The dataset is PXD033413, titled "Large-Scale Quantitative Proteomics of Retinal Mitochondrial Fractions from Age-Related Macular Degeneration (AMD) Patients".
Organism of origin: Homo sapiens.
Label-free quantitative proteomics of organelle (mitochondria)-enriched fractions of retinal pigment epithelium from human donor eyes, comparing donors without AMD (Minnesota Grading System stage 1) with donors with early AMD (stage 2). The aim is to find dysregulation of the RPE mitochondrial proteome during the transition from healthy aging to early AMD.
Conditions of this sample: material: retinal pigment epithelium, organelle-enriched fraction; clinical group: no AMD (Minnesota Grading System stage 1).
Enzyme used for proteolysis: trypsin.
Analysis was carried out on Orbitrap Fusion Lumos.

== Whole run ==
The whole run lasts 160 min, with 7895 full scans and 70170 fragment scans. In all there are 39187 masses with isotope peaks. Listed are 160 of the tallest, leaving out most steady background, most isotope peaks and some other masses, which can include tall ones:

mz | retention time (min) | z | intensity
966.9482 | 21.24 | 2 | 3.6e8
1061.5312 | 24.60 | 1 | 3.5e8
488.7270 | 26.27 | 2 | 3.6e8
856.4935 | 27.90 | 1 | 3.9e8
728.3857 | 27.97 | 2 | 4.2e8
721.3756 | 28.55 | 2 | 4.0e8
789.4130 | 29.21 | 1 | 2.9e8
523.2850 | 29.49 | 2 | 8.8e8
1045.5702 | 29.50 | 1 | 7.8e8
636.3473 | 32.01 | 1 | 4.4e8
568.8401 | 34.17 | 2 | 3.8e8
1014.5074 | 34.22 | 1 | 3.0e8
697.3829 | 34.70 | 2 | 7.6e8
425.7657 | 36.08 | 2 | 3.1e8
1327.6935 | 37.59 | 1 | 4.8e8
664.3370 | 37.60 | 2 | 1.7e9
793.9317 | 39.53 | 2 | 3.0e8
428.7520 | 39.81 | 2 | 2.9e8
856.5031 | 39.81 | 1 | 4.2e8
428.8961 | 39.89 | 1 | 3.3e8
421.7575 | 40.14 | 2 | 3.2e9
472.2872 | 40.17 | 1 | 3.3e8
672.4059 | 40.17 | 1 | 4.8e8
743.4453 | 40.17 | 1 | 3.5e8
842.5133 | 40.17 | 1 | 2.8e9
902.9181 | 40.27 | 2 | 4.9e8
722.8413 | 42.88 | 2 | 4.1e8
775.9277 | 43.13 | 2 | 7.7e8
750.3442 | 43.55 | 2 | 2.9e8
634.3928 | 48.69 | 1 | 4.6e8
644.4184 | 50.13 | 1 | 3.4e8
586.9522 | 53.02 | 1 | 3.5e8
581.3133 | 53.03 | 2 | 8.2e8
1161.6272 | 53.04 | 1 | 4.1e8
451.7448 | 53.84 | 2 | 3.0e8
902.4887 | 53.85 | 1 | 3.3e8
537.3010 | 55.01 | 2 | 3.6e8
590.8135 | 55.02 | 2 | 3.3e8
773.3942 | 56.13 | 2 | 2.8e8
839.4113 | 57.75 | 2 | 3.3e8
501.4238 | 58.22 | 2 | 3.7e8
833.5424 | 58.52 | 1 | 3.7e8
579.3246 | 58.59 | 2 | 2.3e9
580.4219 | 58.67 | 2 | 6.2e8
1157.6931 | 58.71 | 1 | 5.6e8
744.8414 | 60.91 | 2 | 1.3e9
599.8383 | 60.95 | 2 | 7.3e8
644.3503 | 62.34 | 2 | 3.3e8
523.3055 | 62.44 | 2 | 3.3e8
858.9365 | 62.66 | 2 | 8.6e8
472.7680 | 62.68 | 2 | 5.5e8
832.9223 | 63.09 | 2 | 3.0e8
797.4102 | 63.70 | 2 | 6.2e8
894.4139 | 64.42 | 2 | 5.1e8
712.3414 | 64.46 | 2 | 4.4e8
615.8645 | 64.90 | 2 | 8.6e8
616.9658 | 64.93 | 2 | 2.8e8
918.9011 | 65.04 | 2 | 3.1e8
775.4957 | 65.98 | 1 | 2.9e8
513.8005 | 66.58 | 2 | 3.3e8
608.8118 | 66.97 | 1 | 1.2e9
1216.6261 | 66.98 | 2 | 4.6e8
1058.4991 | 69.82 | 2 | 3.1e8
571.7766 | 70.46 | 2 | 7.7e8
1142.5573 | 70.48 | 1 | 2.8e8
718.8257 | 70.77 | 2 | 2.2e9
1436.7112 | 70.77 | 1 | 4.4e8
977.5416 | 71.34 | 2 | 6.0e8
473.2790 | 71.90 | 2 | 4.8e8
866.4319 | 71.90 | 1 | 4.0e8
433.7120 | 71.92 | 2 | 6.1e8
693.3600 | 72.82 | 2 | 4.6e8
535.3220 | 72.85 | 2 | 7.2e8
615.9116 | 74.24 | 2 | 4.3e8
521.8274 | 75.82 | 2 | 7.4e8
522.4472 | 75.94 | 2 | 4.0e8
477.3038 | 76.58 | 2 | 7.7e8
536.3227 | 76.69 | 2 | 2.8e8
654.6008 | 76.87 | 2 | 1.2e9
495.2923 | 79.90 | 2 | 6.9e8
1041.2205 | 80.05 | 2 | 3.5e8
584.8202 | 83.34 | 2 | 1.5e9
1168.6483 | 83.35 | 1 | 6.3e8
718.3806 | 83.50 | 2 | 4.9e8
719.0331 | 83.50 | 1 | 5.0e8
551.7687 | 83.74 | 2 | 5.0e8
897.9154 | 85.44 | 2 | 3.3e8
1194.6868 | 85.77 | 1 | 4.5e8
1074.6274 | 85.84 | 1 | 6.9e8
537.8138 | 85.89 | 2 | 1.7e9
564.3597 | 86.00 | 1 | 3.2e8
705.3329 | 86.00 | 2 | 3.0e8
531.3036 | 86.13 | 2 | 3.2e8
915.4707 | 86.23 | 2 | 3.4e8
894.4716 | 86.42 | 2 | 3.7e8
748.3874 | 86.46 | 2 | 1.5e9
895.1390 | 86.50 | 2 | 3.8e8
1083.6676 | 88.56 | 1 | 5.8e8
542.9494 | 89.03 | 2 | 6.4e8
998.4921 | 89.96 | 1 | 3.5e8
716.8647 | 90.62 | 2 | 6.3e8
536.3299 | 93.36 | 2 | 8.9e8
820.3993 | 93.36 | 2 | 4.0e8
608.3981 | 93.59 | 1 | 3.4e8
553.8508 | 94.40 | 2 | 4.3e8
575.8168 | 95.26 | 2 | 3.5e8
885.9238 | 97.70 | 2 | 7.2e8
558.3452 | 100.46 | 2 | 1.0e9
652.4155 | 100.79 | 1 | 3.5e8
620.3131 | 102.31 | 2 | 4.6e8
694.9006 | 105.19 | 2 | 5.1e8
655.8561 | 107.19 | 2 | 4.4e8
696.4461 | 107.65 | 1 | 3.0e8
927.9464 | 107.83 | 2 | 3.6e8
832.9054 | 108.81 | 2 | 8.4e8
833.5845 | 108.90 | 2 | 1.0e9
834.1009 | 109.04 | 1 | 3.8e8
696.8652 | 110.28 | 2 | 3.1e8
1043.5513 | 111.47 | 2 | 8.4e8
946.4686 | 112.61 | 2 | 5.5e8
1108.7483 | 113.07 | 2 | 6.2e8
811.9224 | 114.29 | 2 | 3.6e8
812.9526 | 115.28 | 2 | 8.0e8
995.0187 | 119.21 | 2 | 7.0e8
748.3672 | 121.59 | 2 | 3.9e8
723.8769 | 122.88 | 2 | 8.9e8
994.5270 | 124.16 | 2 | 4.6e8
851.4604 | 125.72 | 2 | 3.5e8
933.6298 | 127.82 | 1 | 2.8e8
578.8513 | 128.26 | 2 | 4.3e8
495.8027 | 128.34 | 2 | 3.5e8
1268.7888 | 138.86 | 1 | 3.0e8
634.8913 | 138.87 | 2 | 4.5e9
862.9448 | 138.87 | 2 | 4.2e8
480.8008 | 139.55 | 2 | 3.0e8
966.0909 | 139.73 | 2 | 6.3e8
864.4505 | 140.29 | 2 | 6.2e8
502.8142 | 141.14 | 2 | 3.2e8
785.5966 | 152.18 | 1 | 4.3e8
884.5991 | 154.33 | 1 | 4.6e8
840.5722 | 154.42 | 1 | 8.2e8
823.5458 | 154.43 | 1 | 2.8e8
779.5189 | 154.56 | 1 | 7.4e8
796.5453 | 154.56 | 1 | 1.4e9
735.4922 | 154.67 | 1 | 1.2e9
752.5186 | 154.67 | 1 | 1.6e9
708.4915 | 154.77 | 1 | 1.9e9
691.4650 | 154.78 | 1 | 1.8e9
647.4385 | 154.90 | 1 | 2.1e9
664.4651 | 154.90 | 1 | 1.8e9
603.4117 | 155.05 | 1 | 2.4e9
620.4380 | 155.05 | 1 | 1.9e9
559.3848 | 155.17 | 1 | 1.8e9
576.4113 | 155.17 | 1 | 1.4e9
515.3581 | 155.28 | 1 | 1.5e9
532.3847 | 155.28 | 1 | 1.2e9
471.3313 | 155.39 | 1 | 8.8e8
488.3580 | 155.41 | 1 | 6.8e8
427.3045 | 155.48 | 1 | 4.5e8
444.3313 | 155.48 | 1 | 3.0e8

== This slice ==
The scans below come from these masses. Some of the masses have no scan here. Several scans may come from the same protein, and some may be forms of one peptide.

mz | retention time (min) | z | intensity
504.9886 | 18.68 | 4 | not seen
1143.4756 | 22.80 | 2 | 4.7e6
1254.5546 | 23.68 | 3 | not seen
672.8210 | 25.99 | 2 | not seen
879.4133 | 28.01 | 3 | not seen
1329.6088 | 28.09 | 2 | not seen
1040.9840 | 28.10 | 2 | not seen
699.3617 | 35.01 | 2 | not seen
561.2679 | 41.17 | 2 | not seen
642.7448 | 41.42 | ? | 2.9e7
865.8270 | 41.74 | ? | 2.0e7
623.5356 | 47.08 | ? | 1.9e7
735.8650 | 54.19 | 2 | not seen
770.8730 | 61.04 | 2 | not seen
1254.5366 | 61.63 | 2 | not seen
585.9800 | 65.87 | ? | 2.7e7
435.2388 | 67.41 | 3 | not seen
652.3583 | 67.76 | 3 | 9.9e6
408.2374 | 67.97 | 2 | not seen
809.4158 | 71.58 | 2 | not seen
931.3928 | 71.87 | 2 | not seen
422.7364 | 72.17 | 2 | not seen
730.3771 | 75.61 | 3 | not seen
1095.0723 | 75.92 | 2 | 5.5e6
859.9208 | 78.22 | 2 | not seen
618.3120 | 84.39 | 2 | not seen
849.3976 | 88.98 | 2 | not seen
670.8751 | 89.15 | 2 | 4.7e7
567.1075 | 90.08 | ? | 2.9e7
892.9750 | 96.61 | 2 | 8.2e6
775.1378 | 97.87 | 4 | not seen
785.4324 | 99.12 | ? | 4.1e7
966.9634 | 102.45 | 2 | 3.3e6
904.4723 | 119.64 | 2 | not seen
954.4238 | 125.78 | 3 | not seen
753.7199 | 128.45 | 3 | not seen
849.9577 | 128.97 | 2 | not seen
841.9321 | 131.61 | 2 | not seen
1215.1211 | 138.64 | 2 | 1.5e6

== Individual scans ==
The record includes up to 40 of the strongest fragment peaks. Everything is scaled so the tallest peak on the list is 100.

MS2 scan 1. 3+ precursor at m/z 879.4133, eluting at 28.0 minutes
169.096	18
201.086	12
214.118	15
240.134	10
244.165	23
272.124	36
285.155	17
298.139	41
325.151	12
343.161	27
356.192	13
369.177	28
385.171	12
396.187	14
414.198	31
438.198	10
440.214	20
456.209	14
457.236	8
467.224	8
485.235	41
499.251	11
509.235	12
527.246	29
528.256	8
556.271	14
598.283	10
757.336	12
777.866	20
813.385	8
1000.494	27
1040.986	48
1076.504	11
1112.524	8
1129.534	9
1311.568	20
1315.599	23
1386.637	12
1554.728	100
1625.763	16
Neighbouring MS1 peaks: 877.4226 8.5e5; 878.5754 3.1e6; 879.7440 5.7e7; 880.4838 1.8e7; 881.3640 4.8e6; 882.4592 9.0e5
Proposed peptide: AAEAAAAPAESAAPAAGEEPSKEEGEPK
Confidence in the match: 0.90
From: Brain acid soluble protein 1 (BASP1, P80723)
Explained peaks: 1554.728 = y15, 1040.986 = y21^2, 298.139 = int(PAE), 485.235 = b6, 272.124 = b3, 414.198 = b5, 527.246 = int(PAESAA), 369.177 = int(APAE), 343.161 = b4, 1000.494 = y9, 244.165 = y2, 1315.599 = y12, 777.866 = y15^2, 169.096 = int(AP), 285.155 = int(AAAA), 1625.763 = y16, 214.118 = int(AAA), 456.209 = int(PAESA), 556.271 = b7, 396.187 = b5-H2O, 1386.637 = y13, 325.151 = b4-H2O, 201.086 = int(AE), 385.171 = int(PAES), 1076.504 = y22^2, 240.134 = int(AAP), 1129.534 = y10, 457.236 = a6, 813.385 = y16^2, 467.224 = b6-H2O

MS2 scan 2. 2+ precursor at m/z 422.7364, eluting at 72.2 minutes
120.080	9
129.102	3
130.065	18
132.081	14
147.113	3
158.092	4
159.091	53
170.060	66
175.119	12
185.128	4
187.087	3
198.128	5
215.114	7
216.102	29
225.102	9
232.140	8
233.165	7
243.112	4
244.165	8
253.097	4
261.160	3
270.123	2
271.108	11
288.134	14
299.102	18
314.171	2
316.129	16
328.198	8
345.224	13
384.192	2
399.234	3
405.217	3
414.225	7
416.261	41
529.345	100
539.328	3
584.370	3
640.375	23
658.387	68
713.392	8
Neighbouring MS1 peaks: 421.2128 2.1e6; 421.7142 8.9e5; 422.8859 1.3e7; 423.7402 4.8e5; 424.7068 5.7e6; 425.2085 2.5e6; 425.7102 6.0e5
Proposed peptide: WELALGR
Confidence in the match: 0.99
From: Apolipoprotein E (APOE, P02649)
Explained peaks: 529.345 = y5, 658.387 = y6, 159.091 = imm. W, 416.261 = y4, 640.375 = y6-H2O, 316.129 = b2, 288.134 = a2, 345.224 = y3, 175.119 = y1, 232.140 = y2, 328.198 = y3-NH3, 414.225 = precursor-NH3^2, 215.114 = y2-NH3, 185.128 = int(LA), 158.092 = y1-NH3, 399.234 = y4-NH3, 314.171 = int(ELA)

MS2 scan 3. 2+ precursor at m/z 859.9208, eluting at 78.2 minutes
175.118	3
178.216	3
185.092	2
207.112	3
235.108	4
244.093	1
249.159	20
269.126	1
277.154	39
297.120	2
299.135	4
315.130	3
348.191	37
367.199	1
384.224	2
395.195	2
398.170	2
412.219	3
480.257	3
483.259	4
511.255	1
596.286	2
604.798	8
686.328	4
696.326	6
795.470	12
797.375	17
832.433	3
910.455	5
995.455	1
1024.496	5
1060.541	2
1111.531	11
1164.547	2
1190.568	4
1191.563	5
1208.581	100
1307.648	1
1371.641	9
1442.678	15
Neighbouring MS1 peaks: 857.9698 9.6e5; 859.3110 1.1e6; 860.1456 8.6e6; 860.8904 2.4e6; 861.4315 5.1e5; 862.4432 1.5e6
Proposed peptide: IYAYPSNITSETGFR
Confidence in the match: 0.99
From: Transmembrane protein 192 (TMEM192, Q8IY95)
Explained peaks: 1208.581 = y11, 277.154 = b2, 348.191 = b3, 249.159 = a2, 797.375 = y7, 1442.678 = y13, 1111.531 = y10, 1371.641 = y12, 604.798 = y11^2, 696.326 = y6, 1024.496 = y9, 1191.563 = y11-NH3, 910.455 = y8, 299.135 = int(PSN), 686.328 = y12^2, 1190.568 = y11-H2O, 483.259 = a4, 235.108 = int(YA), 175.118 = y1, 480.257 = y4, 412.219 = int(PSNI), 207.112 = int(YA-CO), 398.170 = int(YAY), 596.286 = y11-NH3^2, 185.092 = int(PS), 511.255 = b4

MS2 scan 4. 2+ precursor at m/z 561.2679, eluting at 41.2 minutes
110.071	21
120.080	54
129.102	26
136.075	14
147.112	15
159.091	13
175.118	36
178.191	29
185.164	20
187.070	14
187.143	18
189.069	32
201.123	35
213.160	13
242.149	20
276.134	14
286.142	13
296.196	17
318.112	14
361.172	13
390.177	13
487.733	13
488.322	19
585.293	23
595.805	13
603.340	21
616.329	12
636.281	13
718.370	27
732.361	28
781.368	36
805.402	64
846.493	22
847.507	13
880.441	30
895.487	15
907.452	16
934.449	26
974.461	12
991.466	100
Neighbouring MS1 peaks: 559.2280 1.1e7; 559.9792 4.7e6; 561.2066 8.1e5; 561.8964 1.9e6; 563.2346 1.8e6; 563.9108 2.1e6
Proposed peptide: FGNAFHLC[Carbamidomethyl]R
Confidence in the match: 0.98
From: Pre-mRNA-processing-splicing factor 8 (PRPF8, Q6P2Q9)
Explained peaks: 120.080 = imm. F, 175.118 = y1, 732.361 = y5, 585.293 = y4, 110.071 = imm. H, 487.733 = y8^2, 390.177 = b4, 974.461 = y8
Likely also present: MGESDDSILR (2+), giving 189.069 = b2, 318.112 = b3, 488.322 = y4, 718.370 = y6, 805.402 = y7, 934.449 = y8, 991.466 = y9

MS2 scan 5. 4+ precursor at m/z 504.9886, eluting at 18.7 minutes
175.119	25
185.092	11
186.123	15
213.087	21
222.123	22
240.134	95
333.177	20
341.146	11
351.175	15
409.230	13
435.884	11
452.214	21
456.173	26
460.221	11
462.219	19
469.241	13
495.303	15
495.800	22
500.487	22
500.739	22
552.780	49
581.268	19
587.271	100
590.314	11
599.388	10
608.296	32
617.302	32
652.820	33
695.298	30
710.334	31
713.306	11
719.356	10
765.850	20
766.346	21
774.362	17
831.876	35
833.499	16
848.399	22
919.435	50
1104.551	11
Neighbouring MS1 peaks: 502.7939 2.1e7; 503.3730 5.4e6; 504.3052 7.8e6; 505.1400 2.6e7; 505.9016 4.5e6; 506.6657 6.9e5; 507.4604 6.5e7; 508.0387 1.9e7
Proposed peptide: EKPDQDAEGKAEEKEGEK
Confidence in the match: 0.99
From: Brain acid soluble protein 1 (BASP1, P80723)
Explained peaks: 587.271 = y16^3, 240.134 = b2-H2O, 919.435 = y8, 552.780 = y10^2, 831.876 = y15^2, 652.820 = y12^2, 608.296 = y11-H2O^2, 617.302 = y11^2, 710.334 = y13^2, 695.298 = b6-H2O, 456.173 = int(PDQD), 500.739 = precursor-H2O^4+i, 500.487 = precursor-H2O^4, 848.399 = y7, 452.214 = b4-H2O, 766.346 = y14-NH3^2+i, 213.087 = int(PD), 765.850 = y14-NH3^2, 333.177 = y3, 581.268 = b16^3, 462.219 = y4, 774.362 = y14^2, 186.123 = int(GK), 351.175 = y6-H2O^2, 469.241 = int(KPDQ), 460.221 = y8^2, 341.146 = int(PDQ), 590.314 = y5, 713.306 = b6, 185.092 = int(PD-CO), 1104.551 = y10, 719.356 = y6

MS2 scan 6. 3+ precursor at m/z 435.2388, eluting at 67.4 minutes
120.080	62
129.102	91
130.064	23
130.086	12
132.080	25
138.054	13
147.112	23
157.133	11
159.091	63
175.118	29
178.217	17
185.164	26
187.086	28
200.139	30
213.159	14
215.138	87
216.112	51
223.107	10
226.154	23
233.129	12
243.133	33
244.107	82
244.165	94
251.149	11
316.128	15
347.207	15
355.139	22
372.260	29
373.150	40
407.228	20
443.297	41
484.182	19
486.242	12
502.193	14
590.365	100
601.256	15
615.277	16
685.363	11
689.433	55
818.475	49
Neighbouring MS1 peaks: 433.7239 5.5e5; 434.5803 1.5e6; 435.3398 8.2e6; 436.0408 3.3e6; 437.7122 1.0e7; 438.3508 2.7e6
Proposed peptide: LEGWEVFAKPK
Confidence in the match: 0.99
From: NADH dehydrogenase [ubiquinone] 1 alpha subcomplex subunit 11 (NDUFA11, Q86Y39)
Explained peaks: 590.365 = y5, 244.165 = y2, 129.102 = y1-H2O, 215.138 = a2, 244.107 = int(GW), 159.091 = imm. W, 120.080 = imm. F, 689.433 = y6, 216.112 = int(GW-CO), 818.475 = y7, 443.297 = y4, 373.150 = int(EGW), 243.133 = b2, 200.139 = int(AK), 372.260 = y3, 226.154 = y2-H2O, 147.112 = y1, 355.139 = int(EGW-H2O), 615.277 = b5, 347.207 = int(FAK), 316.128 = int(WE), 502.193 = int(EGWE), 130.086 = y1-NH3

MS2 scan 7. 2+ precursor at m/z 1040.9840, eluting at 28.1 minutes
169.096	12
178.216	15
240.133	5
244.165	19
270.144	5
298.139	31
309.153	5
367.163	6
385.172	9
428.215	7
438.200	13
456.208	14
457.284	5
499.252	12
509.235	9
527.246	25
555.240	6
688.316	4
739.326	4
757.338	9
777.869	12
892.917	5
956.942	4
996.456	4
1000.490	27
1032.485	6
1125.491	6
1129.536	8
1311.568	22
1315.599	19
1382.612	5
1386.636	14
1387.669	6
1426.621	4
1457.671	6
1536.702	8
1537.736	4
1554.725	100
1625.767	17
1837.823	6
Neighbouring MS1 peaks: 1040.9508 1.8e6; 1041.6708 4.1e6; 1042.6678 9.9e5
Against scan 1, this peptide measures about 555.26 Da lighter. Shared peaks include that scan's y2, y9, y10, y12, y13, y15, y15^2 and y16.
Proposed peptide: PAESAAPAAGEEPSKEEGEPK
Confidence in the match: 0.99
From: Brain acid soluble protein 1 (BASP1, P80723)
Explained peaks: 1554.725 = y15, 298.139 = b3, 1000.490 = y9, 527.246 = b6, 1315.599 = y12, 244.165 = y2, 1625.767 = y16, 456.208 = b5, 1386.636 = y13, 438.200 = b5-H2O, 777.869 = y15^2, 499.252 = a6, 169.096 = b2, 509.235 = b6-H2O, 385.172 = b4, 1129.536 = y10, 1536.702 = y15-H2O, 428.215 = a5, 555.240 = int(PAAGEE), 1457.671 = y14, 367.163 = b4-H2O, 270.144 = a3, 240.133 = int(AAP), 688.316 = y6, 956.942 = y19^2

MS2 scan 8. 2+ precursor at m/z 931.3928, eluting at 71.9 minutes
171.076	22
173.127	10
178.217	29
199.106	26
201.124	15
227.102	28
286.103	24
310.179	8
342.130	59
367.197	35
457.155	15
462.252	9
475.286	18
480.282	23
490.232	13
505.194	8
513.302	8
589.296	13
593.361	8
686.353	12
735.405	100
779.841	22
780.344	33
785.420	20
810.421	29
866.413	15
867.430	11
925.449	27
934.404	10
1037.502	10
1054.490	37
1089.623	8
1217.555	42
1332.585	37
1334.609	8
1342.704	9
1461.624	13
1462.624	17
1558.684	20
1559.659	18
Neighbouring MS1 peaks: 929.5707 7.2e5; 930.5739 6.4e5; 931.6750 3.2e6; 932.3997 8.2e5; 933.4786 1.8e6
Proposed peptide: STDPEDYEDGC[Carbamidomethyl]ILGYK
Confidence in the match: 0.99
From: Sortilin (SORT1, Q99523)
Explained peaks: 342.130 = int(DPE), 1217.555 = y10, 1332.585 = y11, 1054.490 = y9, 367.197 = y3, 780.344 = y13^2+i, 810.421 = y7, 227.102 = int(PE), 925.449 = y8, 199.106 = int(PE-CO), 286.103 = b3-H2O, 480.282 = y4, 779.841 = y13^2, 171.076 = b2-H2O, 1558.684 = y13, 1462.624 = y12+i, 457.155 = int(DPED), 1461.624 = y12, 505.194 = int(PEDY), 310.179 = y2, 593.361 = y5

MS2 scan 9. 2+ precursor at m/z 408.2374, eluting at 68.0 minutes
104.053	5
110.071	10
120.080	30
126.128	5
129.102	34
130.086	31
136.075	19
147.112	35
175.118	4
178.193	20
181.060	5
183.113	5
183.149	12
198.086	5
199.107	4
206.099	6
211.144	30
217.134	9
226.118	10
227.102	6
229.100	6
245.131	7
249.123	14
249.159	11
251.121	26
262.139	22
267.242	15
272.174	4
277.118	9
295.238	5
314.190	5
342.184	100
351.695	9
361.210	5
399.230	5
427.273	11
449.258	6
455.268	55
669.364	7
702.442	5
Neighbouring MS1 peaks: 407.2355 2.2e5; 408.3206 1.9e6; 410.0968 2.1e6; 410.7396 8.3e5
Proposed peptide: MPLLDVK
Confidence in the match: 0.40
Alternative assignments: MLPDVLK (confidence 0.05)
More than one peptide fits the precursor and some of the fragments.
From: Small integral membrane protein 29 (SMIM29, Q86T20), if the peptide is right
Explained peaks for the first candidate: 342.184 = b3, 455.268 = b4, 147.112 = y1, 129.102 = y1-H2O, 130.086 = y1-NH3, 211.144 = int(PL), 183.149 = int(PL-CO), 427.273 = a4, 669.364 = b6, 229.100 = b2, 104.053 = imm. M, 314.190 = a3, 361.210 = y3, 399.230 = precursor-H2O^2

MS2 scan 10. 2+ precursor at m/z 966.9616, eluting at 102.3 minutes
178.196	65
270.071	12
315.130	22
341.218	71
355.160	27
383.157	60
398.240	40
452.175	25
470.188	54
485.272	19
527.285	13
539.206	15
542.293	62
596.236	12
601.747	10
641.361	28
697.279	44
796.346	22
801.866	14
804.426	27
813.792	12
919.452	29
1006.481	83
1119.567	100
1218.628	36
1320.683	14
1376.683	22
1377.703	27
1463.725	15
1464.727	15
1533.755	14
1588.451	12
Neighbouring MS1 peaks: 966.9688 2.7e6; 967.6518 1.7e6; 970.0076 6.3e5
Proposed peptide: no reliable match

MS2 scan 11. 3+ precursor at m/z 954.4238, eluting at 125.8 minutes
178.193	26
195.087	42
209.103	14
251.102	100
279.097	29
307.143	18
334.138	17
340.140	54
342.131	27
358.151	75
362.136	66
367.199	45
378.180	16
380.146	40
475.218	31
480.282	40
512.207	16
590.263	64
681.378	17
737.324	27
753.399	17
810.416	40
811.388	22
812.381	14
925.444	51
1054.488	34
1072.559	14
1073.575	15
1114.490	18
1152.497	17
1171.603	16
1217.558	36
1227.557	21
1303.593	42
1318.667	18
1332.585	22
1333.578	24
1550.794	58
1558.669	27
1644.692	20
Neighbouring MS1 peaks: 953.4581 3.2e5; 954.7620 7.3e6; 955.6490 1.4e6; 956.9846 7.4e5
Relative to scan 8, this peptide measures about 999.48 Da heavier. Recurring here: scan 8's y3, y4, y7, y8, y9, y10, y11 and y13.
Proposed peptide: DYTIWLAHSTDPEDYEDGC[Carbamidomethyl]ILGYK
Confidence in the match: 0.90
From: Sortilin (SORT1, Q99523)
Explained peaks: 251.102 = a2, 362.136 = b3-H2O, 925.444 = y8, 367.199 = y3, 1303.593 = b11, 480.282 = y4, 810.416 = y7, 380.146 = b3, 1217.558 = y10, 1054.488 = y9, 475.218 = b4-H2O, 279.097 = b2, 1558.669 = y13, 342.131 = int(DPE), 1333.578 = y11+i, 1332.585 = y11, 1644.692 = b14, 753.399 = y6, 209.103 = int(AH)
Likely also present: HGYPLIIYDVFPDAC[Carbamidomethyl]K (2+), giving 195.087 = b2, 307.143 = y2, 358.151 = b3, 378.180 = y3, 590.263 = y5, 737.324 = y6, 1114.490 = y9, 1550.794 = y13

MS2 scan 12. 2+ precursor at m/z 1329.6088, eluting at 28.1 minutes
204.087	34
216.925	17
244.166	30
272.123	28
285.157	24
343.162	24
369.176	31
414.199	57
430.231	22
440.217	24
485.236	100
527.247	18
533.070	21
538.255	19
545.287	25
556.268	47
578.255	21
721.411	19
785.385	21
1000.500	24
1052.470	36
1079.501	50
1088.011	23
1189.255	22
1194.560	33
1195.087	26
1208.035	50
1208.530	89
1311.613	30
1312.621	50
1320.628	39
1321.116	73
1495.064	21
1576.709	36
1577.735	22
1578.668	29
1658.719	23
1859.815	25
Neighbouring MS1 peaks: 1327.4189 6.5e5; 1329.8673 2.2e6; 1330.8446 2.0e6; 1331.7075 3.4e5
Proposed peptide: AAEAAAAPAESAAPAAGEEPSKEEGEPK, carrying a sodium ion in place of a proton (+21.982 Da) at an undetermined site
Confidence in the match: 0.40
From: Brain acid soluble protein 1 (BASP1, P80723), if the peptide is right
Explained peaks: 485.236 = b6, 1208.530 = b26^2+i, 414.199 = b5, 1208.035 = b26^2, 556.268 = b7, 1576.709 = y15, 369.176 = int(APAE), 244.166 = y2, 272.123 = b3, 343.162 = b4, 1000.500 = y9, 285.157 = int(AAAA), 1658.719 = b19, 430.231 = y4, 538.255 = b7-H2O, 527.247 = int(PAESAA)

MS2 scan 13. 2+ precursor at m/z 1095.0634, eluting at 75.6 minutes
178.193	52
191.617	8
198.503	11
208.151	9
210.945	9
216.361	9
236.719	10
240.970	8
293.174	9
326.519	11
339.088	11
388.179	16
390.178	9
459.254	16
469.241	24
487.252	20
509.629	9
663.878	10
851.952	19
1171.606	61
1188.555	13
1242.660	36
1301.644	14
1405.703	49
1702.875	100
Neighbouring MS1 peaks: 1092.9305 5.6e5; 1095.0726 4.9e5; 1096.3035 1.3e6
Proposed peptide: AATSGVPSIYAPSTYAHLSPAK
Confidence in the match: 0.60
From: Lipolysis-stimulated lipoprotein receptor (LSR, Q86X29), if the peptide is right
Explained peaks: 1702.875 = y16, 1171.606 = y11, 1405.703 = y13, 1242.660 = y12, 469.241 = b6-H2O, 487.252 = b6, 851.952 = y16^2, 459.254 = a6, 388.179 = b5

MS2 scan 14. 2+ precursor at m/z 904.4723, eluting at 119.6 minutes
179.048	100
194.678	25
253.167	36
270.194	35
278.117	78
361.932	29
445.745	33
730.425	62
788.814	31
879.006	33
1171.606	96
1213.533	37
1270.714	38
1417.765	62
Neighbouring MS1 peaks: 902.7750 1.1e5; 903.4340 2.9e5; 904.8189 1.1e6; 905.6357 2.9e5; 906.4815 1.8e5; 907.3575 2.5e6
Proposed peptide: LRPLSYPQTDVFLVC[Carbamidomethyl]
Confidence in the match: 0.90
From: Cell division control protein 42 homolog (CDC42, P60953)
Explained peaks: 179.048 = y1, 1171.606 = b10, 278.117 = y2, 730.425 = b6, 1417.765 = b12, 253.167 = b2-NH3, 270.194 = b2

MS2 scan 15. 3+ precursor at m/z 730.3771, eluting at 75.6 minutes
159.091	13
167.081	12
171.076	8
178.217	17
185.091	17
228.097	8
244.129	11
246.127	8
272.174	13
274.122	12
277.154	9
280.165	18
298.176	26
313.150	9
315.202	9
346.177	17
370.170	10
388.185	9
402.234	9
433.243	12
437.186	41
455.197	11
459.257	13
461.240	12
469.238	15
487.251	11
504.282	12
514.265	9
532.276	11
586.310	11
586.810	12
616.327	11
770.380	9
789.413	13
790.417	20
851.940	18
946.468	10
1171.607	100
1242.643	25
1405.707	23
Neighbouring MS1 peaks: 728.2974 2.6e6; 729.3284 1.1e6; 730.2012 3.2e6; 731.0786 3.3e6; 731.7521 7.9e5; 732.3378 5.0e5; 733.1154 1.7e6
Proposed peptide: AATSGVPSIYAPSTYAHLSPAK
Confidence in the match: 0.90
From: Lipolysis-stimulated lipoprotein receptor (LSR, Q86X29)
Explained peaks: 1171.607 = y11, 298.176 = y3-NH3, 1242.643 = y12, 1405.707 = y13, 851.940 = y16^2, 185.091 = int(PS), 469.238 = b6-H2O, 459.257 = a6, 461.240 = int(PSIY), 167.081 = int(PS-H2O), 586.810 = y11^2+i, 532.276 = int(PSIYA), 487.251 = b6, 244.129 = b3, 586.310 = y11^2, 370.170 = b5-H2O, 402.234 = y4, 315.202 = y3, 277.154 = int(IY), 388.185 = b5, 313.150 = b4-H2O

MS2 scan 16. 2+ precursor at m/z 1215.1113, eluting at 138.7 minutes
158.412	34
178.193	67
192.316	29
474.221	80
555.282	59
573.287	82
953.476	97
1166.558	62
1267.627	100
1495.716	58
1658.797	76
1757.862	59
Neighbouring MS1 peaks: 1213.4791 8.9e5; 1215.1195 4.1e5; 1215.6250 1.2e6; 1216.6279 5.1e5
Proposed peptide: DSTVAVVVYDITNVNSFQQTTK
Confidence in the match: 0.85
From: Ras-related protein Rab-6A (RAB6A, P20340)
Explained peaks: 1267.627 = y11, 953.476 = y8, 573.287 = b6, 474.221 = b5, 1658.797 = y14, 1166.558 = y10, 1757.862 = y15, 555.282 = b6-H2O, 1495.716 = y13

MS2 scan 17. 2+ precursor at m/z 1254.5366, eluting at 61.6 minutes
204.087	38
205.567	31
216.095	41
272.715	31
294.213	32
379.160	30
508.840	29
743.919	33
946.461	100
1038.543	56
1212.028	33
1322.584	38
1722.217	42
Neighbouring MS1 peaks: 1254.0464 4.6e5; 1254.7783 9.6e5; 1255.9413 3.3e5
Proposed peptide: SQYLSAEENYESC[Carbamidomethyl]PPSPYTER as its M+1 isotope
Confidence in the match: 0.60
From: Low-density lipoprotein receptor-related protein 6 (LRP6, O75581), if the peptide is right
Explained peaks: 946.461 = y8, 216.095 = b2, 1322.584 = y11, 379.160 = b3

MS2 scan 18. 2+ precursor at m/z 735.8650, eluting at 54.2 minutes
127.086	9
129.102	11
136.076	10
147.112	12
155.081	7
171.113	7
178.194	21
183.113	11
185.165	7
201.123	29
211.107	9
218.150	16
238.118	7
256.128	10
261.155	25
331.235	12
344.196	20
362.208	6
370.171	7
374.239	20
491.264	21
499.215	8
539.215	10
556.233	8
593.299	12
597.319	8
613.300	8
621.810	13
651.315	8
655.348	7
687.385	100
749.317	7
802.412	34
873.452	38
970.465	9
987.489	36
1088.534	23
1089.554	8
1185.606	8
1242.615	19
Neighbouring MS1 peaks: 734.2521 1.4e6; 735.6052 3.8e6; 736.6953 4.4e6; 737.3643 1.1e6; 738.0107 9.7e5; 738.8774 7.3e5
Proposed peptide: EVGPTNADPVC[Carbamidomethyl]LAK
Confidence in the match: 0.99
From: Ceruloplasmin (CP, P00450)
Explained peaks: 687.385 = y6, 873.452 = y8, 987.489 = y9, 802.412 = y7, 201.123 = a2, 1088.534 = y10, 491.264 = y4, 1242.615 = y12, 218.150 = y2, 621.810 = y12^2, 147.112 = y1, 593.299 = y11^2, 331.235 = y3, 129.102 = y1-H2O, 256.128 = int(GPT), 211.107 = b2-H2O, 127.086 = int(GP-CO), 970.465 = y9-NH3, 1185.606 = y11, 613.300 = y12-NH3^2, 651.315 = b7-H2O, 499.215 = int(PTNAD), 370.171 = int(GPTN), 155.081 = int(GP), 238.118 = int(GPT-H2O)

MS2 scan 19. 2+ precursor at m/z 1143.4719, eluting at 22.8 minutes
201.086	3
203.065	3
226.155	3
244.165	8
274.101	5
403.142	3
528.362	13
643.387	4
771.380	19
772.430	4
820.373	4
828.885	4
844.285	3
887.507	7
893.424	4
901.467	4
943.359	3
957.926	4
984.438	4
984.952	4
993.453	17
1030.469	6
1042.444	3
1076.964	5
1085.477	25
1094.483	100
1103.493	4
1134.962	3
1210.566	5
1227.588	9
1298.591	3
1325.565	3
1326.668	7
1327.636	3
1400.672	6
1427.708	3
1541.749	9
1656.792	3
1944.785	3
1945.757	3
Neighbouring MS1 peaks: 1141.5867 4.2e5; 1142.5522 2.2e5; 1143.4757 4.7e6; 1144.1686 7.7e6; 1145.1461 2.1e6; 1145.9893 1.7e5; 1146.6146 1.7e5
Proposed peptide: no peptide assigned

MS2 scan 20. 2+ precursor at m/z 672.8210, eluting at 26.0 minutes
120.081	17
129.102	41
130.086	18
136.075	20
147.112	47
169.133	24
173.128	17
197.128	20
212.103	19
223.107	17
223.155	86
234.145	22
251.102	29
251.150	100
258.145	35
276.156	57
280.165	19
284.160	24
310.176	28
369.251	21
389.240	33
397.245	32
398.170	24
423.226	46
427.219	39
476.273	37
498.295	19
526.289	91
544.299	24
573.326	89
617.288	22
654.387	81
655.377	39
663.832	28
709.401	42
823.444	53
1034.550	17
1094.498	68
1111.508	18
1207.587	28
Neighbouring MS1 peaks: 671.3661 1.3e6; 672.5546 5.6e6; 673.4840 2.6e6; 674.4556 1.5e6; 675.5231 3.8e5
Proposed peptide: HLTLAC[Carbamidomethyl]HYDSK
Confidence in the match: 0.90
From: Glutaminyl-peptide cyclotransferase-like protein (QPCTL, Q9NXS2)
Explained peaks: 251.150 = b2, 223.155 = a2, 1094.498 = y9, 147.112 = y1, 129.102 = y1-H2O, 1207.587 = y10, 234.145 = y2, 136.075 = imm. Y, 1111.508 = b9, 130.086 = y1-NH3

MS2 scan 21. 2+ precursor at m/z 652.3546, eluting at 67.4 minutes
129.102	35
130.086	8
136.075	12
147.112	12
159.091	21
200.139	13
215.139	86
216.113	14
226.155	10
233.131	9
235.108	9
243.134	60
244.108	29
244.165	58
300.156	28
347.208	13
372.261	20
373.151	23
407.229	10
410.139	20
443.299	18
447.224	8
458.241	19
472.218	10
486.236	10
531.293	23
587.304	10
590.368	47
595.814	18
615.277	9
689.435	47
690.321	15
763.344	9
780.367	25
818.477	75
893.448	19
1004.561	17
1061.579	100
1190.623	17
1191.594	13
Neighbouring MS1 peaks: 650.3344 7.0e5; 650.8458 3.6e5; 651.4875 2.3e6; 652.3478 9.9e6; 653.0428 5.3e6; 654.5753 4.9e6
The same neutral mass as scan 6, in a different charge state and at about the same time. Shared peaks include that scan's b5, y1, y2, y3, y4, y5, y6 and y7.
Proposed peptide: LEGWEVFAKPK
Confidence in the match: 0.99
From: NADH dehydrogenase [ubiquinone] 1 alpha subcomplex subunit 11 (NDUFA11, Q86Y39)
Explained peaks: 1061.579 = y9, 215.139 = a2, 818.477 = y7, 243.134 = b2, 244.165 = y2, 689.435 = y6, 590.368 = y5, 129.102 = y1-H2O, 244.108 = int(GW), 300.156 = b3, 531.293 = y9^2, 373.151 = int(EGW), 159.091 = imm. W, 372.261 = y3, 458.241 = a4, 443.299 = y4, 595.814 = y10^2, 1004.561 = y8, 1190.623 = y10, 216.113 = int(GW-CO), 200.139 = int(AK), 347.208 = int(FAK), 147.112 = y1, 472.218 = int(GWEV), 226.155 = y2-H2O, 587.304 = y10-NH3^2, 486.236 = b4, 615.277 = b5, 447.224 = int(EVFA), 130.086 = y1-NH3

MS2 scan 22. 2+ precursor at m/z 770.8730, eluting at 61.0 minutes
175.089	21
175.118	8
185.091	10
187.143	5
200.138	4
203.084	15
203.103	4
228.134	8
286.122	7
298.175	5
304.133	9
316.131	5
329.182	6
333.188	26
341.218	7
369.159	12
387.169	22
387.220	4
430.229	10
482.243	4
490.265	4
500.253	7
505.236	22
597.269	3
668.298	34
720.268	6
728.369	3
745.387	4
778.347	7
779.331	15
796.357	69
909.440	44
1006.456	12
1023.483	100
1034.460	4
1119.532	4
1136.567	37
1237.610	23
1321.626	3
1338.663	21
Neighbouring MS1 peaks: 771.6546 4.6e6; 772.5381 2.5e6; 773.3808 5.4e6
Proposed peptide: AMTTLNIQYGDSAR
Confidence in the match: 0.99
From: Guanine nucleotide-binding protein G(t) subunit alpha-1 (GNAT1, P11488)
Explained peaks: 1023.483 = y9, 796.357 = y7, 909.440 = y8, 1136.567 = y10, 668.298 = y6, 333.188 = y3, 1237.610 = y11, 387.169 = b4-H2O, 505.236 = y5, 175.089 = a2, 1338.663 = y12, 779.331 = y7-NH3, 203.084 = b2, 1006.456 = y9-NH3, 430.229 = int(TTLN), 185.091 = int(TT-H2O), 304.133 = b3, 175.118 = y1, 228.134 = int(LN), 341.218 = int(LNI), 778.347 = y7-H2O, 500.253 = b5-H2O, 286.122 = b3-H2O, 329.182 = int(TLN), 203.103 = int(TT), 200.138 = int(LN-CO), 1119.532 = y10-NH3, 745.387 = b7, 1321.626 = y12-NH3, 728.369 = b7-NH3

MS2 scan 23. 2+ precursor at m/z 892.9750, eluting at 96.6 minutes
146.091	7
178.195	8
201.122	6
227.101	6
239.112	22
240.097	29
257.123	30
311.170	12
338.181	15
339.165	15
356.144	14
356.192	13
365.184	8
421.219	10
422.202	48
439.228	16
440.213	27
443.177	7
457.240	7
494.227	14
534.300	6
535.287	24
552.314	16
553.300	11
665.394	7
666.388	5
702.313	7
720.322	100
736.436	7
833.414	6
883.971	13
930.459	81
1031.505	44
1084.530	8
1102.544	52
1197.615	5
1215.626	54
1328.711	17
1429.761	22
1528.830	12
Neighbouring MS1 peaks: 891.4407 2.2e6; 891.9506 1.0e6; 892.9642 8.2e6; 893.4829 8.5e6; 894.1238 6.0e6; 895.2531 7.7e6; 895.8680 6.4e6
Proposed peptide: QQVTILATPLPEESMK
Confidence in the match: 0.99
From: Syntaxin-4 (STX4, Q12846)
Explained peaks: 720.322 = y6, 930.459 = y8, 1215.626 = y11, 1102.544 = y10, 1031.505 = y9, 257.123 = b2, 240.097 = b2-NH3, 440.213 = b4-NH3, 239.112 = b2-H2O, 1429.761 = y13, 1328.711 = y12, 439.228 = b4-H2O, 552.314 = b5-H2O, 338.181 = b3-H2O, 339.165 = b3-NH3, 356.144 = int(PEE), 494.227 = y4, 356.192 = b3, 883.971 = precursor-H2O^2, 1528.830 = y14, 553.300 = b5-NH3, 1084.530 = y10-H2O, 365.184 = y3, 665.394 = b6-H2O, 443.177 = int(PEES), 736.436 = b7-H2O, 702.313 = y6-H2O, 457.240 = b4, 833.414 = y7, 201.122 = int(VT), 227.101 = int(PE), 1197.615 = y11-H2O

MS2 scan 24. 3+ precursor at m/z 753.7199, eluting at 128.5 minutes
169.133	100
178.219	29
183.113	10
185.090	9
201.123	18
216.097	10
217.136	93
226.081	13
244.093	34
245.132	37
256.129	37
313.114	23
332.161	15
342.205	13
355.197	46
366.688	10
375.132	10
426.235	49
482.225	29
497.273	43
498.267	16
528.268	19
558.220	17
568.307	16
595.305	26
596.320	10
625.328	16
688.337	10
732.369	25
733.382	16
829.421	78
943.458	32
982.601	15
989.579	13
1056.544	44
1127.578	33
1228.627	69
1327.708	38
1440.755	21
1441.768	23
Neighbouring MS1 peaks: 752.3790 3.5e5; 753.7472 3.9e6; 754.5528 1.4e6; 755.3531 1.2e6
Proposed peptide: LMNESLMLVTALNPHIGYDK
Confidence in the match: 0.99
From: Fumarate hydratase, mitochondrial (FH, P07954)
Explained peaks: 217.136 = a2, 829.421 = y7, 1228.627 = y11, 1056.544 = y9, 1327.708 = y12, 245.132 = b2, 244.093 = int(NE), 1127.578 = y10, 943.458 = y8, 482.225 = y4, 595.305 = y5, 732.369 = y6, 201.123 = int(SL), 558.220 = b5-NH3, 332.161 = int(SLM), 226.081 = int(NE-H2O), 366.688 = y6^2, 375.132 = int(MNE), 216.097 = int(NE-CO), 688.337 = b6, 183.113 = int(SL-H2O)

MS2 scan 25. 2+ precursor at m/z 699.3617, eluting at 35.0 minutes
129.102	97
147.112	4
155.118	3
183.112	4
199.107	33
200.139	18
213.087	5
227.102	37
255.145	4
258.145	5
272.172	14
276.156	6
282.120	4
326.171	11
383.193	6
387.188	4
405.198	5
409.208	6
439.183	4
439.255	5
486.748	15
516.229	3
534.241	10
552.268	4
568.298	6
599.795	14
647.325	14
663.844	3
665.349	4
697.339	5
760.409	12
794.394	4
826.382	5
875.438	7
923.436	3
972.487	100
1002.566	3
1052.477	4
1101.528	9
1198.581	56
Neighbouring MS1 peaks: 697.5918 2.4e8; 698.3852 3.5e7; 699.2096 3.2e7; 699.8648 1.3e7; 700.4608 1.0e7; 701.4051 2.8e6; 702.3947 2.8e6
Proposed peptide: AKPEPDILEEEK
Confidence in the match: 0.99
From: Transmembrane protein 192 (TMEM192, Q8IY95)
Explained peaks: 972.487 = y8, 129.102 = y1-H2O, 1198.581 = y10, 227.102 = int(PE), 199.107 = int(PE-CO), 200.139 = b2, 486.748 = y8^2, 647.325 = y5, 599.795 = y10^2, 760.409 = y6, 326.171 = int(PDI), 534.241 = y4, 1101.528 = y9, 875.438 = y7, 568.298 = int(PDILE), 409.208 = b4-NH3, 276.156 = y2, 213.087 = int(PD), 697.339 = int(PDILEE), 405.198 = y3, 258.145 = y2-H2O, 439.255 = int(PDIL), 147.112 = y1, 665.349 = int(PEPDIL), 183.112 = b2-NH3, 387.188 = y3-H2O, 552.268 = int(PEPDI), 439.183 = int(PEPD), 663.844 = y11^2, 516.229 = y4-H2O

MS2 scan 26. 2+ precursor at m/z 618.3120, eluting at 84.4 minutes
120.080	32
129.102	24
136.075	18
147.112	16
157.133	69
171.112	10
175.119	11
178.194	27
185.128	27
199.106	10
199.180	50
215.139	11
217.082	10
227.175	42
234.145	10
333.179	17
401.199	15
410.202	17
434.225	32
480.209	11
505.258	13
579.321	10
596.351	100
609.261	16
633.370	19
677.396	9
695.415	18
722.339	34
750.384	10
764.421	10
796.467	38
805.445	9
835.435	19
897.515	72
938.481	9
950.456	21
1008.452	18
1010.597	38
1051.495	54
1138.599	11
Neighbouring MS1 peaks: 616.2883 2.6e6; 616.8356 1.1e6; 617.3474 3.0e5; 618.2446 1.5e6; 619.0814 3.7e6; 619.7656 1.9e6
Proposed peptide: AITDIIEMDSK
Confidence in the match: 0.99
From: Rab5 GDP/GTP exchange factor (RABGEF1, Q9UJ41)
Explained peaks: 157.133 = a2, 1051.495 = y9, 722.339 = y6, 185.128 = b2, 129.102 = y1-H2O, 950.456 = y8, 835.435 = y7, 609.261 = y5, 147.112 = y1, 401.199 = b4, 480.209 = y4, 234.145 = y2

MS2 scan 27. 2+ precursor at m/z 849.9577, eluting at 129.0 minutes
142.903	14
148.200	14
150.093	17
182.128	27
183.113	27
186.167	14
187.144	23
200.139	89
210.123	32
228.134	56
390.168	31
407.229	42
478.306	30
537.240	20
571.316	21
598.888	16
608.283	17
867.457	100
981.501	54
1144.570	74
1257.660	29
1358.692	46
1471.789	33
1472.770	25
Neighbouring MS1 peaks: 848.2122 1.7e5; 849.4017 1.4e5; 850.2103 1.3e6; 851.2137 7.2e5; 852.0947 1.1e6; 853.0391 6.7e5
Proposed peptide: QVLTLYNPYEFALK
Confidence in the match: 0.99
From: Motile sperm domain-containing protein 1 (MOSPD1, Q9UJG1)
Explained peaks: 867.457 = y7, 200.139 = a2, 1144.570 = y9, 228.134 = b2, 981.501 = y8, 1358.692 = y11, 1471.789 = y12, 210.123 = b2-H2O, 390.168 = int(PYE), 478.306 = y4, 1257.660 = y10

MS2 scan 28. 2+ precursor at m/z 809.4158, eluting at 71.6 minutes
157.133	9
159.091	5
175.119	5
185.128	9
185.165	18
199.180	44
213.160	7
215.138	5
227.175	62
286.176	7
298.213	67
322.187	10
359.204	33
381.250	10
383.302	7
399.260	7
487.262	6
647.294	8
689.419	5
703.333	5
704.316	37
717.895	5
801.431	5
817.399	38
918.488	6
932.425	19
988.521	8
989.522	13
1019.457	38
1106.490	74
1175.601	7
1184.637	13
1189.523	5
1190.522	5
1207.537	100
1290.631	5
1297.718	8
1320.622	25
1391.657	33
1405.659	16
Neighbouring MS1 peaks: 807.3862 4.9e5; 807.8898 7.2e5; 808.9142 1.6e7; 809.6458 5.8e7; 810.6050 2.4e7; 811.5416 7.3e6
Proposed peptide: LLALTSSDLGC[Carbamidomethyl]QPSR
Confidence in the match: 0.99
From: Transmembrane protein 192 (TMEM192, Q8IY95)
Explained peaks: 1207.537 = y11, 1106.490 = y10, 298.213 = b3, 227.175 = b2, 199.180 = a2, 1019.457 = y9, 817.399 = y7, 704.316 = y6, 1391.657 = y13, 359.204 = y3, 1320.622 = y12, 932.425 = y8, 185.128 = int(LA), 157.133 = int(LA-CO), 647.294 = y5, 286.176 = int(ALT), 399.260 = int(LALT), 487.262 = y4, 175.119 = y1, 1190.522 = y11-NH3, 215.138 = int(LT), 801.431 = b8, 1189.523 = y11-H2O

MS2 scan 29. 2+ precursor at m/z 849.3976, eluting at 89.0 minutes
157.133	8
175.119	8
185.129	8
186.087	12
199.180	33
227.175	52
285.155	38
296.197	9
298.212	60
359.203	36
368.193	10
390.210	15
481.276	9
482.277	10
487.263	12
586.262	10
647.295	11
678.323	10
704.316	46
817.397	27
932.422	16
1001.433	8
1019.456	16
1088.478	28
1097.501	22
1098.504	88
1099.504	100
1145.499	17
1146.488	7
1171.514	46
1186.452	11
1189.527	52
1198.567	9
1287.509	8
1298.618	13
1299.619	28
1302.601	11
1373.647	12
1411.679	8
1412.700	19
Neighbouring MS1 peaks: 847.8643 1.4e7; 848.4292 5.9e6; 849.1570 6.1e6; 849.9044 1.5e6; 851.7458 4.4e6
Against scan 28, the neutral mass is about 79.96 Da heavier. Recurring here: scan 28's y1, y3, y4, y5, y6, y7, y8 and y9. Shifted by that mass: scan 28's y10 to 1186.452, y11 to 1287.509.
Proposed peptide: LLALTS[Phospho]SDLGC[Carbamidomethyl]QPSR
Confidence in the match: 0.95
From: Transmembrane protein 192 (TMEM192, Q8IY95)
Explained peaks: 298.212 = b3, 1189.527 = y11-H3PO4, 227.175 = b2, 704.316 = y6, 359.203 = y3, 199.180 = a2, 1088.478 = y10-H3PO4, 817.397 = y7, 932.422 = y8, 1019.456 = y9, 1373.647 = y13-H3PO4, 487.263 = y4, 1186.452 = y10, 647.295 = y5, 1302.601 = y12-H3PO4, 157.133 = int(LA-CO), 175.119 = y1, 1287.509 = y11, 185.129 = int(LA)

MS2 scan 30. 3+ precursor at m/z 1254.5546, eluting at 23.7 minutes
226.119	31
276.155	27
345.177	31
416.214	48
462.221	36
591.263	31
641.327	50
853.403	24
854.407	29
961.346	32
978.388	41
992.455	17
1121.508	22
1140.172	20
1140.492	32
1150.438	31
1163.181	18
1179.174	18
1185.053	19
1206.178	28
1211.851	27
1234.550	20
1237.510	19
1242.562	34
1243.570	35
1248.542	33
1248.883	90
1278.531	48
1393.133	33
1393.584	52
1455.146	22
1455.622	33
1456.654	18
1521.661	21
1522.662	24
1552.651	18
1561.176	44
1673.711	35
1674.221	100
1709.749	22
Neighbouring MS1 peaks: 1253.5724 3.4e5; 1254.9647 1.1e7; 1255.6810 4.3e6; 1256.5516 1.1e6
Proposed peptide: no peptide assigned

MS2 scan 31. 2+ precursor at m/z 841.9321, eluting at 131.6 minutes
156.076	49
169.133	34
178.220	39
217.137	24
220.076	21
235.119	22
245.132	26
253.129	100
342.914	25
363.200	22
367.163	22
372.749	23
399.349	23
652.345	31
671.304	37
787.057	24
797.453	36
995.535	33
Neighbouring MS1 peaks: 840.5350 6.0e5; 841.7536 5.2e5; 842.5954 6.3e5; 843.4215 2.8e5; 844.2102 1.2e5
Relative to scan 24, the neutral mass is about 576.29 Da lighter. Recurring here: that scan's b2. Moved by the same mass: scan 24's y6 to 156.076 (y1 here), y7 to 253.129 (y2 here), y11 to 652.345 (y6 here).
Proposed peptide: LMNESLMLVTALNPH
Confidence in the match: 0.90
From: Fumarate hydratase, mitochondrial (FH, P07954)
Explained peaks: 253.129 = y2, 156.076 = y1, 671.304 = b6-NH3, 995.535 = y9, 652.345 = y6, 245.132 = b2, 217.137 = a2, 235.119 = y2-H2O

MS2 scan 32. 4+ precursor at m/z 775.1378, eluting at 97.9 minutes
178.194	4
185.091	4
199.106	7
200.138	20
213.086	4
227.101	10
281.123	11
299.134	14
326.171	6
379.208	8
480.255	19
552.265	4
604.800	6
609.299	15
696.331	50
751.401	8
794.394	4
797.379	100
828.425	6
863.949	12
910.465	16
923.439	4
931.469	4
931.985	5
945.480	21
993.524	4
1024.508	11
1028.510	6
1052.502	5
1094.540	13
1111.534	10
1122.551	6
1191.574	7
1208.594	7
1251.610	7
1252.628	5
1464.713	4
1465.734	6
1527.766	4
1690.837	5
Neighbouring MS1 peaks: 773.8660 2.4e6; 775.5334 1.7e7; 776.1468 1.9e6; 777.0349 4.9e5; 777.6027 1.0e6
Relative to scan 3, the neutral mass is about 1378.70 Da heavier. Recurring here: that scan's y4, y6, y7, y8, y9, y10, y11 and y11^2.
Proposed peptide: AKPEPDILEEEKIYAYPSNITSETGFR
Confidence in the match: 0.99
From: Transmembrane protein 192 (TMEM192, Q8IY95)
Explained peaks: 797.379 = y7, 696.331 = y6, 945.480 = b16^2, 200.138 = b2, 480.255 = y4, 910.465 = y8, 609.299 = y5, 299.134 = int(PSN), 1094.540 = b19^2, 863.949 = b15^2, 1024.508 = y9, 281.123 = int(PSN-H2O), 227.101 = int(PE), 1111.534 = y10, 751.401 = b7, 379.208 = y3, 1208.594 = y11, 199.106 = int(PE-CO), 1251.610 = b11, 1191.574 = y11-NH3, 1122.551 = b10, 828.425 = b14^2, 1028.510 = b18-H2O^2, 604.800 = y11^2, 326.171 = int(PDI), 185.091 = int(PS), 552.265 = int(PEPDI), 993.524 = b9, 213.086 = int(PD)

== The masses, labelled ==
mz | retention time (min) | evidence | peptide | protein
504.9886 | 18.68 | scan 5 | EKPDQDAEGKAEEKEGEK | BASP1
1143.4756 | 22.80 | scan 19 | not assigned | -
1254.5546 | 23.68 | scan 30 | not assigned | -
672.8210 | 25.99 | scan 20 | HLTLAC[Carbamidomethyl]HYDSK | QPCTL
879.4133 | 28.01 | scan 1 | AAEAAAAPAESAAPAAGEEPSKEEGEPK | BASP1
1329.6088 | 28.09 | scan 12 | AAEAAAAPAESAAPAAGEEPSKEEGEPK with a sodium ion in place of a proton (+21.982 Da); the site is not settled (only a guess) | BASP1, if the peptide is right
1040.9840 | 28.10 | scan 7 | PAESAAPAAGEEPSKEEGEPK | BASP1
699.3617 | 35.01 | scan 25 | AKPEPDILEEEK | TMEM192
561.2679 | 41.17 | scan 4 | FGNAFHLC[Carbamidomethyl]R | PRPF8
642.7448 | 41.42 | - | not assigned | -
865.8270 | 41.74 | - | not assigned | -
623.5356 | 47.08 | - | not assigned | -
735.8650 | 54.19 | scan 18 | EVGPTNADPVC[Carbamidomethyl]LAK | CP
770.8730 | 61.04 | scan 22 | AMTTLNIQYGDSAR | GNAT1
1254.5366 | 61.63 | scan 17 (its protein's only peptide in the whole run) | SQYLSAEENYESC[Carbamidomethyl]PPSPYTER as its M+1 isotope (uncertain) | LRP6, if the peptide is right (rests on one peptide)
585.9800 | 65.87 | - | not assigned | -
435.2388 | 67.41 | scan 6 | LEGWEVFAKPK | NDUFA11
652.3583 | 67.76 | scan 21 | LEGWEVFAKPK | NDUFA11
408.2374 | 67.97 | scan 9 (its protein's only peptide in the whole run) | MPLLDVK (only a guess) | SMIM29, if the peptide is right (rests on one peptide)
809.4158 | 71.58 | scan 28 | LLALTSSDLGC[Carbamidomethyl]QPSR | TMEM192
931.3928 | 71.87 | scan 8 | STDPEDYEDGC[Carbamidomethyl]ILGYK | SORT1
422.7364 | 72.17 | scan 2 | WELALGR | APOE
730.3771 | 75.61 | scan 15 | AATSGVPSIYAPSTYAHLSPAK | LSR
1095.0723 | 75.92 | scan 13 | AATSGVPSIYAPSTYAHLSPAK (uncertain) | LSR, if the peptide is right
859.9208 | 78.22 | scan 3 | IYAYPSNITSETGFR | TMEM192
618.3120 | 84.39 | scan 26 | AITDIIEMDSK | RABGEF1
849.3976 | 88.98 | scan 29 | LLALTS[Phospho]SDLGC[Carbamidomethyl]QPSR | TMEM192
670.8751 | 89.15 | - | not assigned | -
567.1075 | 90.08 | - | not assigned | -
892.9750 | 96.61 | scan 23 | QQVTILATPLPEESMK | STX4
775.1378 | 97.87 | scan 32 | AKPEPDILEEEKIYAYPSNITSETGFR | TMEM192
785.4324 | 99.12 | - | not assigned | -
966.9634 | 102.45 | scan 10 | not assigned | -
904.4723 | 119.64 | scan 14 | LRPLSYPQTDVFLVC[Carbamidomethyl] | CDC42
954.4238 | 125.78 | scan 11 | DYTIWLAHSTDPEDYEDGC[Carbamidomethyl]ILGYK | SORT1
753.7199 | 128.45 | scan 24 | LMNESLMLVTALNPHIGYDK | FH
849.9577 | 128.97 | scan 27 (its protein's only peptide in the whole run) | QVLTLYNPYEFALK | MOSPD1 (rests on one peptide)
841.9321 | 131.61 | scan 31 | LMNESLMLVTALNPH | FH
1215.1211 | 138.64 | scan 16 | DSTVAVVVYDITNVNSFQQTTK | RAB6A

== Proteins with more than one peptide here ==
- Scans 1, 5 and 7: 3 peptides of Brain acid soluble protein 1 (BASP1, P80723). These scans cover residues 56-73 and 122-149 of its 227 residues. Scan 12 may belong here too.
- Scans 3, 25, 28, 29 and 32: 4 peptides of Transmembrane protein 192 (TMEM192, Q8IY95). These scans cover residues 200-226 and 256-270 of its 271 residues.
- Scans 8 and 11: 2 peptides of Sortilin (SORT1, Q99523). These scans cover residues 616-639 of its 831 residues.
- Scans 24 and 31: 2 peptides of Fumarate hydratase, mitochondrial (FH, P07954). These scans cover residues 448-467 of its 510 residues.